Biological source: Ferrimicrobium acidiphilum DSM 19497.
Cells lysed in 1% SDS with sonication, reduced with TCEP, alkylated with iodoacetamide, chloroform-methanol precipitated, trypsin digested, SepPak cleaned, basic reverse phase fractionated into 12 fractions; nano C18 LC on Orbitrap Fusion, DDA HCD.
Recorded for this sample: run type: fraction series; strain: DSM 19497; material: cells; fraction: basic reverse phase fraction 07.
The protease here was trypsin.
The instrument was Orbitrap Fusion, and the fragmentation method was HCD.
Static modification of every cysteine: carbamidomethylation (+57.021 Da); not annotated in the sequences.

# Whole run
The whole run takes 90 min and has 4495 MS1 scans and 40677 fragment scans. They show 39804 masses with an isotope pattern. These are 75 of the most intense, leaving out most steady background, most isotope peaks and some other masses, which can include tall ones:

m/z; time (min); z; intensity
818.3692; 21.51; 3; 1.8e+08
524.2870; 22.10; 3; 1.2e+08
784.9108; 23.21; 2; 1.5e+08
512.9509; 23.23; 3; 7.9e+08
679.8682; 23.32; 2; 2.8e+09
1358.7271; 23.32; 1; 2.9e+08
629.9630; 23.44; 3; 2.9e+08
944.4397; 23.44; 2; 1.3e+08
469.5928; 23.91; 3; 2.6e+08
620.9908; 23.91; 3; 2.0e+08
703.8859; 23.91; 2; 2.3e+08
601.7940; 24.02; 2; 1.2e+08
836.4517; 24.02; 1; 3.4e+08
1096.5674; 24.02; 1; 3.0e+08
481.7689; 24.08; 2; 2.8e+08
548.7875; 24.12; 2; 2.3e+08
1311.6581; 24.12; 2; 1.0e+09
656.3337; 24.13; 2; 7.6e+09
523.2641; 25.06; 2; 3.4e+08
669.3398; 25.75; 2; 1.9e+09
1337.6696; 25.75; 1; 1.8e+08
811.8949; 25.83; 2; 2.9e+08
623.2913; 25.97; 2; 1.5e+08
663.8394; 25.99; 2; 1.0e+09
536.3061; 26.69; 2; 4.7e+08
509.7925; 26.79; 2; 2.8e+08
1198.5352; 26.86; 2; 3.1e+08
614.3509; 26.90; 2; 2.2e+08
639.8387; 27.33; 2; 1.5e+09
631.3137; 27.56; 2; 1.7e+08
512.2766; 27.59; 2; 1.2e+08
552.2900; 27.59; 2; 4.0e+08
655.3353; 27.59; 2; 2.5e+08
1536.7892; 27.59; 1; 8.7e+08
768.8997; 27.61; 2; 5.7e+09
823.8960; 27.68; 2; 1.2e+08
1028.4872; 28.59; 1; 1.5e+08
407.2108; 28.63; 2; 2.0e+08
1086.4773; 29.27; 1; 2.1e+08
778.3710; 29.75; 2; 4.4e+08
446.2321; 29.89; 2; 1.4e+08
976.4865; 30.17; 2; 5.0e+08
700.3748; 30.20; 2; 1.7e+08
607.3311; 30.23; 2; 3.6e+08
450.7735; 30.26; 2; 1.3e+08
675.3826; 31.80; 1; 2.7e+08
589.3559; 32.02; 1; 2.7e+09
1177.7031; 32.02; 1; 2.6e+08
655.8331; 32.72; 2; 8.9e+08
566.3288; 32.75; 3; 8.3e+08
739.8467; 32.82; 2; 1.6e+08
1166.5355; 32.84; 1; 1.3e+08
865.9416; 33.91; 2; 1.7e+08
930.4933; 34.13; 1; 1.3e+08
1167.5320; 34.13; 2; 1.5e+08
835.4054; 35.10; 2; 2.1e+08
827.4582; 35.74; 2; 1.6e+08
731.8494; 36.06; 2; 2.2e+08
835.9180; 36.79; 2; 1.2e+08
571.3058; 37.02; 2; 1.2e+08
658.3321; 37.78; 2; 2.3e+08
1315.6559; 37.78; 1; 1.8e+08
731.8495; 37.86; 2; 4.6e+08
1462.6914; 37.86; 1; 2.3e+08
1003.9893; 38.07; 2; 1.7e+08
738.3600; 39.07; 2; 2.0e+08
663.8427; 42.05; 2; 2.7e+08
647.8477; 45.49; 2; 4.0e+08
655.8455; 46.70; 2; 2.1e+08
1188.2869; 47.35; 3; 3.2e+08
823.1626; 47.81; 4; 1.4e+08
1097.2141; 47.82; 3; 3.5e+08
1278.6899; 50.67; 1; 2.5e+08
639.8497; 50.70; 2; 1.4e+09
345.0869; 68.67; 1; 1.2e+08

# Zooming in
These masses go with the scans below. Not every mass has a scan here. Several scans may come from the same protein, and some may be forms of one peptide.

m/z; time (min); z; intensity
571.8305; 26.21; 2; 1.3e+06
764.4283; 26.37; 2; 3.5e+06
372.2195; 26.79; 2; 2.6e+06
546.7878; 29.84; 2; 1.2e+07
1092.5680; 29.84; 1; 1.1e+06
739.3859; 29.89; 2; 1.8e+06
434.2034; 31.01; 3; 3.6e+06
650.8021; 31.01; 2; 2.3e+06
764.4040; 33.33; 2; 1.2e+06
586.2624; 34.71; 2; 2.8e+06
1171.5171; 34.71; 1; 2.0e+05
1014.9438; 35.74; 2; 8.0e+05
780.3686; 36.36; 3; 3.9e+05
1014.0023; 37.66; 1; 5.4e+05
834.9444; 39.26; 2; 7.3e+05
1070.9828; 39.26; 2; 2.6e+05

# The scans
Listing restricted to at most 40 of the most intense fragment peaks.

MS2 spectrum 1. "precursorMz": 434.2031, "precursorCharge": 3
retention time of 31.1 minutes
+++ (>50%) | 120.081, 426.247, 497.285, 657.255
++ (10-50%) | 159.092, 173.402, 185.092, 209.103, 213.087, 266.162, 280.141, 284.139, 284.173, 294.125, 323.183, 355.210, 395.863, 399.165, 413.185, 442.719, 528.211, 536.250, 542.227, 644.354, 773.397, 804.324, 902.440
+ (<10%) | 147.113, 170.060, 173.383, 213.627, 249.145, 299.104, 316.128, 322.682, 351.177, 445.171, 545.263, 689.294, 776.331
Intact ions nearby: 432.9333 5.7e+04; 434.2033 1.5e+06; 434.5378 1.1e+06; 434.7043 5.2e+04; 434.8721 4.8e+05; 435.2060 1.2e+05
Sequence: DPWQ(deam)EFAAAHK, probability 98%
Protein: 30S ribosomal protein S1 (rpsA, A0A0D8FSJ1)
Matched peaks: 120.081 imm. F | 147.113 y1 | 159.092 imm. W | 185.092 a2 | 209.103 internal AH | 213.087 b2 | 213.627 y4(2+) | 249.145 y5(2+) | 266.162 y2-H2O | 280.141 internal AAH | 284.139 internal PW | 284.173 y2 | 316.128 internal WQ(deam) | 322.682 y6(2+) | 351.177 internal AAAH | 355.210 y3 | 395.863 y10(3+) | 399.165 b3 | 413.185 internal PWQ(deam) | 426.247 y4 | 442.719 y8-H2O(2+) | 445.171 internal WQ(deam)E | 497.285 y5 | 528.211 b4 | 536.250 y9-NH3(2+) | 542.227 internal PWQ(deam)E | 644.354 y6 | 657.255 b5 | 689.294 internal PWQ(deam)EF | 773.397 y7 | 776.331 a6 | 804.324 b6 | 902.440 y8

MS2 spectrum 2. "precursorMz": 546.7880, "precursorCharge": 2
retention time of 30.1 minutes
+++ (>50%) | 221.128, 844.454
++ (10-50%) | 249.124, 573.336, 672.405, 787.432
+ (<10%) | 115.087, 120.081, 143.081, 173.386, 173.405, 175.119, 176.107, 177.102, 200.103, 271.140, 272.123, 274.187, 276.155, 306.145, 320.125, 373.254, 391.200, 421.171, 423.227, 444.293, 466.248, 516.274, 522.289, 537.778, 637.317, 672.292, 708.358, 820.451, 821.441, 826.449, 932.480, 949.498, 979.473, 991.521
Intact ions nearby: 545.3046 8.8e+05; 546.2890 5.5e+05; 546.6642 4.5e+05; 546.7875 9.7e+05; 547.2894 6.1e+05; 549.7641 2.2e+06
Sequence: TFGDVEAVVR, probability 99%
Protein: FeS cluster assembly protein SufD (sufD, A0A0D8FYZ7)
Matched peaks: 120.081 imm. F | 175.119 y1 | 221.128 a2 | 249.124 b2 | 272.123 internal GDV | 274.187 y2 | 306.145 b3 | 320.125 internal FGD | 373.254 y3 | 421.171 b4 | 444.293 y4 | 537.778 prec-H2O(2+) | 573.336 y5 | 672.405 y6 | 787.432 y7 | 826.449 y8-H2O | 844.454 y8 | 991.521 y9

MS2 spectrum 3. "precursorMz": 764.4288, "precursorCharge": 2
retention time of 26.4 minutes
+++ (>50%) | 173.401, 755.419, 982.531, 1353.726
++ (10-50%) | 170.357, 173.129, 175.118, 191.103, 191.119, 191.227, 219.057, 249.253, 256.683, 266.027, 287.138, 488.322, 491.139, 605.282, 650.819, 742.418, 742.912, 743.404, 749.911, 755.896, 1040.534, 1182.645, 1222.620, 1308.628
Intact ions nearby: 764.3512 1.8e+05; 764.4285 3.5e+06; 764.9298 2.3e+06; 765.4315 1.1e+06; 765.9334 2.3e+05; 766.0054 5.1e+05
Sequence: no reliable match

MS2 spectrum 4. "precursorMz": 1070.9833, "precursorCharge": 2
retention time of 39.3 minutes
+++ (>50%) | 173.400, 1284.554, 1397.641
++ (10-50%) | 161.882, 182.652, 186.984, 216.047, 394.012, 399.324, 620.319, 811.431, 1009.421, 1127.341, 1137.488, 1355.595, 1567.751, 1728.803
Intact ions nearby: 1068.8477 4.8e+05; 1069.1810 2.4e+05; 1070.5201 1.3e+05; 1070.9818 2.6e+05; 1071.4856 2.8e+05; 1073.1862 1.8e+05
Sequence: DGVAACGIIFEDSADGTTWR, probability 90%
Protein: Cysteine--tRNA ligase (cysS1, A0A0D8FWK9)
Matched peaks: 620.319 y5 | 1137.488 y10 | 1284.554 y11 | 1397.641 y12 | 1567.751 y14

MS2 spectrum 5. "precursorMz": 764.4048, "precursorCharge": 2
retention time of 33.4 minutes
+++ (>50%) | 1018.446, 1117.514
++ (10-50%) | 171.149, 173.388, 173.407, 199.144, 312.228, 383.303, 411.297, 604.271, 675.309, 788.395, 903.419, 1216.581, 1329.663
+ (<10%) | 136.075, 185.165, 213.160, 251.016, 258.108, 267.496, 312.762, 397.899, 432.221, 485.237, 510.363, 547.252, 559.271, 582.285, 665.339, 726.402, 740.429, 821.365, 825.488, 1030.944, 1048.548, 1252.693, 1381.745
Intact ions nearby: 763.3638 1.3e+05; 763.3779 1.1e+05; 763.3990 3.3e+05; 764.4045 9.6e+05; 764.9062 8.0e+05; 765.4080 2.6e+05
Sequence: VVLVVDDLAGDREQ, probability 99%
Protein: Low-affinity putrescine importer PlaP (FEAC_12670, A0A0D8FUI2)
Matched peaks: 171.149 a2 | 185.165 internal VL-CO | 199.144 b2 | 213.160 internal VL | 258.108 y2-H2O | 312.228 b3 | 383.303 a4 | 411.297 b4 | 432.221 y3 | 510.363 b5 | 547.252 y4 | 559.271 y10(2+) | 604.271 y5 | 665.339 y12(2+) | 675.309 y6 | 740.429 b7 | 788.395 y7 | 903.419 y8 | 1018.446 y9 | 1117.514 y10 | 1216.581 y11 | 1252.693 b12 | 1329.663 y12 | 1381.745 b13

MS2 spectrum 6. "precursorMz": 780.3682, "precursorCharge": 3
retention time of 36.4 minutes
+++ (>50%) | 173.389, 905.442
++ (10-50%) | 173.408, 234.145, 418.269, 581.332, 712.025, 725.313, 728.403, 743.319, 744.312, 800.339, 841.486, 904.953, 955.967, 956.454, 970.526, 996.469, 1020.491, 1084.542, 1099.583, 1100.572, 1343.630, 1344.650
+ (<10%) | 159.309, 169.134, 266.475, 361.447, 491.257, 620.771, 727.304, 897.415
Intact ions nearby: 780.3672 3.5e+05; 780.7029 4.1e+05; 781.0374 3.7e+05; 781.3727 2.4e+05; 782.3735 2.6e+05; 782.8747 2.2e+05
Sequence: CSHASTVGPVDEEQ(deam)LFYLASK, probability 99%
Protein: FeS cluster assembly protein SufD (sufD, A0A0D8FYZ7)
Matched peaks: 234.145 y2 | 418.269 y4 | 581.332 y5 | 620.771 b12(2+) | 725.313 b7-H2O | 728.403 y6 | 743.319 b7 | 800.339 b8 | 841.486 y7 | 970.526 y8 | 996.469 b10 | 1099.583 y9 | 1343.630 y11

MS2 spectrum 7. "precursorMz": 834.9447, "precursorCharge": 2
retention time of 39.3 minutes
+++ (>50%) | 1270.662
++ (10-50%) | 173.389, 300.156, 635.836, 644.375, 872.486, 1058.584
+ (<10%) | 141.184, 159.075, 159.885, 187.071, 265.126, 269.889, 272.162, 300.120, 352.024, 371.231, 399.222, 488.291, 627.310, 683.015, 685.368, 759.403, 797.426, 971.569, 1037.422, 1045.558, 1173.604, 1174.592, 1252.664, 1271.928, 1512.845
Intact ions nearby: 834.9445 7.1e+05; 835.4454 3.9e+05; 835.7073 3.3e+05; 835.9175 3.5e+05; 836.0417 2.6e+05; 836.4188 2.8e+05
Sequence: GELVPDSVIN(deam)GVIAER, probability 99%
Protein: Adenylate kinase (adk, A0A0D8FWU5)
Matched peaks: 159.075 a2 | 187.071 b2 | 272.162 a3 | 300.120 internal PDS | 300.156 b3 | 371.231 a4 | 399.222 b4 | 488.291 y4 | 627.310 y12-NH3(2+) | 635.836 y12(2+) | 644.375 y6 | 685.368 y13(2+) | 759.403 y7 | 797.426 y15-H2O(2+) | 872.486 y8 | 971.569 y9 | 1058.584 y10 | 1173.604 y11 | 1252.664 y12-H2O | 1270.662 y12

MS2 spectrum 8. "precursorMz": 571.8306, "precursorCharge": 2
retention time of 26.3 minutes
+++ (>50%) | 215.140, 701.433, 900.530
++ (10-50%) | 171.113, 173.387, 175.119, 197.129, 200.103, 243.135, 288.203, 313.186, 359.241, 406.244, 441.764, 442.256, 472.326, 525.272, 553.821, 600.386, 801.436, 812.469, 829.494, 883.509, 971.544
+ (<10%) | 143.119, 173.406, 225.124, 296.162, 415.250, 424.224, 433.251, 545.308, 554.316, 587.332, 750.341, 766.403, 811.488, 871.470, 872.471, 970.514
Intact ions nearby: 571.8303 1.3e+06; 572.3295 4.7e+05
Sequence: ELAQTQIAIR, probability 99%
Protein: Low-affinity putrescine importer PlaP (FEAC_12670, A0A0D8FUI2)
Matched peaks: 175.119 y1 | 200.103 internal AQ | 215.140 a2 | 225.124 b2-H2O | 243.135 b2 | 288.203 y2 | 296.162 b3-H2O | 313.186 internal LAQ | 359.241 y3 | 406.244 y7-H2O(2+) | 415.250 y7(2+) | 424.224 b4-H2O | 441.764 y8-H2O(2+) | 442.256 y8-NH3(2+) | 472.326 y4 | 525.272 b5-H2O | 600.386 y5 | 701.433 y6 | 811.488 y7-H2O | 812.469 y7-NH3 | 829.494 y7 | 883.509 y8-NH3 | 900.530 y8

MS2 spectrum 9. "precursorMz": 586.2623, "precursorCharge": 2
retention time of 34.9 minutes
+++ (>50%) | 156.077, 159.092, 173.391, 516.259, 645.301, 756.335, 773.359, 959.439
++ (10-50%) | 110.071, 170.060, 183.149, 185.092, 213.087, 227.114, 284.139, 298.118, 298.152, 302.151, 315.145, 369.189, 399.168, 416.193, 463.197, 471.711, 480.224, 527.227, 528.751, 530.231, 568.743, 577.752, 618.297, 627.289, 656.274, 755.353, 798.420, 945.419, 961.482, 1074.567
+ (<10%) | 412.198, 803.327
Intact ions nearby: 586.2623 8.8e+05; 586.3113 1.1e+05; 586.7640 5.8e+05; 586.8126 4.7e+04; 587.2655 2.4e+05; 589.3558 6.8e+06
Compared with scan 1, this peptide measures about 129.08 Da lighter. Recurring here: scan 1's b2 and b3. Shifted by that mass: scan 1's y8 to 773.359 (y7 here).
Sequence: DPWQEFAAAH, probability 99%
Protein: 30S ribosomal protein S1 (rpsA, A0A0D8FSJ1)
Matched peaks: 110.071 imm. H | 156.077 y1 | 159.092 imm. W | 185.092 a2 | 213.087 b2 | 227.114 y2 | 284.139 internal PW | 298.152 y3 | 315.145 internal WQ | 369.189 y4 | 399.168 b3 | 412.198 internal PWQ | 471.711 y8-NH3(2+) | 480.224 y8(2+) | 516.259 y5 | 527.227 b4 | 528.751 y9(2+) | 577.752 prec-NH3(2+) | 627.289 y6-H2O | 645.301 y6 | 656.274 b5 | 755.353 y7-H2O | 756.335 y7-NH3 | 773.359 y7 | 945.419 b8 | 959.439 y8

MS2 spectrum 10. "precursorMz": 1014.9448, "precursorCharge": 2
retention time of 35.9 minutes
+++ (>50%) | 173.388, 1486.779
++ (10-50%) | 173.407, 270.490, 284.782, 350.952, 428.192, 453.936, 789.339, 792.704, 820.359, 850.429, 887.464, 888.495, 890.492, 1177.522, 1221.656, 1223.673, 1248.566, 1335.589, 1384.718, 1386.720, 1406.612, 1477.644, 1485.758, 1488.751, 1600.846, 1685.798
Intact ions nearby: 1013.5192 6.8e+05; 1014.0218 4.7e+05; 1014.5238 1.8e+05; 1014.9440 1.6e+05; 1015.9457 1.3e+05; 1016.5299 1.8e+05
Sequence: AFWM(ox)AASGEEIDAVEACR, probability 90%
Protein: Putative polyketide biosynthesis enoyl-CoA hydratase PksH (pksH, A0A0D8FW65)
Matched peaks: 820.359 y7 | 1248.566 y11 | 1335.589 y12 | 1406.612 y13 | 1477.644 y14

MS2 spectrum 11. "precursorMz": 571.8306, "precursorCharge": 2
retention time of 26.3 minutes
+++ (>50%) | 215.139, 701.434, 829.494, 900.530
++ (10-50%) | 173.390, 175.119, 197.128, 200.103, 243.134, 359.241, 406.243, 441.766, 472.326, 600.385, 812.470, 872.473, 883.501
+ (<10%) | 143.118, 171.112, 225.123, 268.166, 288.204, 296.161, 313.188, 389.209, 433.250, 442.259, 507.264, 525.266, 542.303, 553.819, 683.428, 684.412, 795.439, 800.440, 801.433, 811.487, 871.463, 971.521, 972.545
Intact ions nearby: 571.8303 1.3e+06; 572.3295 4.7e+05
Same precursor as scan 8 and at about the same time. The peaks in common include scan 8's y1, y2, y3, y4, y5, y6, y7 and y8.
Sequence: ELAQTQIAIR, probability 99%
Protein: Low-affinity putrescine importer PlaP (FEAC_12670, A0A0D8FUI2)
Matched peaks: 175.119 y1 | 200.103 internal AQ | 215.139 a2 | 225.123 b2-H2O | 243.134 b2 | 288.204 y2 | 296.161 b3-H2O | 313.188 internal LAQ | 359.241 y3 | 406.243 y7-H2O(2+) | 441.766 y8-H2O(2+) | 442.259 y8-NH3(2+) | 472.326 y4 | 525.266 b5-H2O | 600.385 y5 | 683.428 y6-H2O | 684.412 y6-NH3 | 701.434 y6 | 811.487 y7-H2O | 812.470 y7-NH3 | 829.494 y7 | 883.501 y8-NH3 | 900.530 y8

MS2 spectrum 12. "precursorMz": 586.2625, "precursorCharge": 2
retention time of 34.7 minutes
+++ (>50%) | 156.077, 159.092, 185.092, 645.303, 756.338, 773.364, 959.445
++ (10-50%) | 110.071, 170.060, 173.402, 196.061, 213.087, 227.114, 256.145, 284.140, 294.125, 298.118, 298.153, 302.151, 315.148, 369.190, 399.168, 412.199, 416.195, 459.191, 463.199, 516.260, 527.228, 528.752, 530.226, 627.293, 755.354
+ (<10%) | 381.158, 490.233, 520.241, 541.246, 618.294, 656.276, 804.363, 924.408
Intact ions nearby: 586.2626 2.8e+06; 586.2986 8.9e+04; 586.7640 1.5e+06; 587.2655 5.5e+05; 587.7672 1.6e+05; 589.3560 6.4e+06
The same precursor as scan 9 and at about the same time. Recurring here: scan 9's y2, y3, y4, y5, y6, y7, y8 and y9(2+).
Sequence: DPWQEFAAAH, probability 99%
Protein: 30S ribosomal protein S1 (rpsA, A0A0D8FSJ1)
Matched peaks: 110.071 imm. H | 156.077 y1 | 159.092 imm. W | 185.092 a2 | 213.087 b2 | 227.114 y2 | 256.145 internal PW-CO | 284.140 internal PW | 298.153 y3 | 315.148 internal WQ | 369.190 y4 | 381.158 b3-H2O | 399.168 b3 | 412.199 internal PWQ | 516.260 y5 | 520.241 y9-NH3(2+) | 527.228 b4 | 528.752 y9(2+) | 541.246 internal PWQE | 627.293 y6-H2O | 645.303 y6 | 656.276 b5 | 755.354 y7-H2O | 756.338 y7-NH3 | 773.364 y7 | 959.445 y8

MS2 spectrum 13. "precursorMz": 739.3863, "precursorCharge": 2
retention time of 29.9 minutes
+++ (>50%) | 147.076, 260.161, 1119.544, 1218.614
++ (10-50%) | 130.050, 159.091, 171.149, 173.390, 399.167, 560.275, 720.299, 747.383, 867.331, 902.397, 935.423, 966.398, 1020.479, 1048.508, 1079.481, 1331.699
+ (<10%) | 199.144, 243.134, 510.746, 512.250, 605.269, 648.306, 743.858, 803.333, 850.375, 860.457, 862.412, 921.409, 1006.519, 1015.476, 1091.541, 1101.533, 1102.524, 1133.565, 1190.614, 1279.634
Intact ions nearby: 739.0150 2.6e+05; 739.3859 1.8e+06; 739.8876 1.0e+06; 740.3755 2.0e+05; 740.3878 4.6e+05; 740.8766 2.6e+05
Sequence: VVGTDPNHDIAVLQ, probability 99%
Protein: Putative serine protease HtrA (htrA, A0A0D8FYJ5)
Matched peaks: 130.050 y1-NH3 | 147.076 y1 | 171.149 a2 | 199.144 b2 | 243.134 y2-NH3 | 260.161 y2 | 560.275 b11(2+) | 648.306 internal PNHDIA | 935.423 b9 | 1048.508 b10 | 1101.533 b11-H2O | 1102.524 b11-NH3 | 1119.544 b11 | 1190.614 a12 | 1218.614 b12 | 1279.634 y12 | 1331.699 b13

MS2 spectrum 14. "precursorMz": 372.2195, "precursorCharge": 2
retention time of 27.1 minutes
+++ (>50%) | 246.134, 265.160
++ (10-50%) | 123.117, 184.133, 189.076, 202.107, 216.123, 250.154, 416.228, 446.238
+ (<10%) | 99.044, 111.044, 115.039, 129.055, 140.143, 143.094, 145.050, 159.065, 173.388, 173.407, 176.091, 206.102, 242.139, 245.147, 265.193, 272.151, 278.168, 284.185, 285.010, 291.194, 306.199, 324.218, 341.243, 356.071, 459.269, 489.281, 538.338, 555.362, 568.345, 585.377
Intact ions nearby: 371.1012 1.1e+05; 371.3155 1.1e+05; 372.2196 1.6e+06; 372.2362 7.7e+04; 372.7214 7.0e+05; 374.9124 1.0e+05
Sequence: unknown

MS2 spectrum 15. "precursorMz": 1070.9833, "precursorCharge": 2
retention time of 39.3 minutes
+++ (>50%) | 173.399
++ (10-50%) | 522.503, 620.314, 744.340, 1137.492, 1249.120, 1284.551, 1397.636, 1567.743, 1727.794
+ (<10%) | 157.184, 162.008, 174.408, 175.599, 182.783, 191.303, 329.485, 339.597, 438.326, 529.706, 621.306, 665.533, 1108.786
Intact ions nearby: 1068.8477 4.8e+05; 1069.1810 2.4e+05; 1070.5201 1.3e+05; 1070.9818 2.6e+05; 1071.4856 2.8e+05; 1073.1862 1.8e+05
The same precursor as scan 4 and at about the same time. Recurring here: scan 4's y5, y10, y11, y12 and y14.
Sequence: DGVAACGIIFEDSADGTTWR, probability 90%
Protein: Cysteine--tRNA ligase (cysS1, A0A0D8FWK9)
Matched peaks: 620.314 y5 | 744.340 b8 | 1137.492 y10 | 1284.551 y11 | 1397.636 y12 | 1567.743 y14 | 1727.794 y15

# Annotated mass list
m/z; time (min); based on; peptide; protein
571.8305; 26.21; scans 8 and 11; ELAQTQIAIR; Low-affinity putrescine importer PlaP (A0A0D8FUI2)
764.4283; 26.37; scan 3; unknown; -
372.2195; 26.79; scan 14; unknown; -
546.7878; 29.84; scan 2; TFGDVEAVVR; sufD
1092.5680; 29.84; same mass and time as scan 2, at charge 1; TFGDVEAVVR; sufD
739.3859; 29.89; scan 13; VVGTDPNHDIAVLQ; htrA
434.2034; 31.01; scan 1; DPWQ(deam)EFAAAHK; rpsA
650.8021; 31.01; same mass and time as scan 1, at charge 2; DPWQ(deam)EFAAAHK; rpsA
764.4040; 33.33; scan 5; VVLVVDDLAGDREQ; Low-affinity putrescine importer PlaP (A0A0D8FUI2)
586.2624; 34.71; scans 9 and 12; DPWQEFAAAH; rpsA
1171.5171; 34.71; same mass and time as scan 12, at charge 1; DPWQEFAAAH; rpsA
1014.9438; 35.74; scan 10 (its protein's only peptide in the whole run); AFWM(ox)AASGEEIDAVEACR; pksH (rests on one peptide)
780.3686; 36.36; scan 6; CSHASTVGPVDEEQ(deam)LFYLASK; sufD
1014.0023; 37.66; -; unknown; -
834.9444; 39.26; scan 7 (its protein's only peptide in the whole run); GELVPDSVIN(deam)GVIAER; adk (rests on one peptide)
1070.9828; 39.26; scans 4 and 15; DGVAACGIIFEDSADGTTWR; cysS1

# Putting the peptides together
- Scans 1, 9 and 12: 2 peptides of 30S ribosomal protein S1 (rpsA, A0A0D8FSJ1). These scans cover residues 289-299 of its 414 residues.
- Scans 2 and 6: 2 peptides of FeS cluster assembly protein SufD (sufD, A0A0D8FYZ7). These scans cover residues 70-79 and 337-357 of its 399 residues.
- Scans 5, 8 and 11: 2 peptides of Low-affinity putrescine importer PlaP (FEAC_12670, A0A0D8FUI2). These scans cover residues 518-527 and 621-634 of its 652 residues.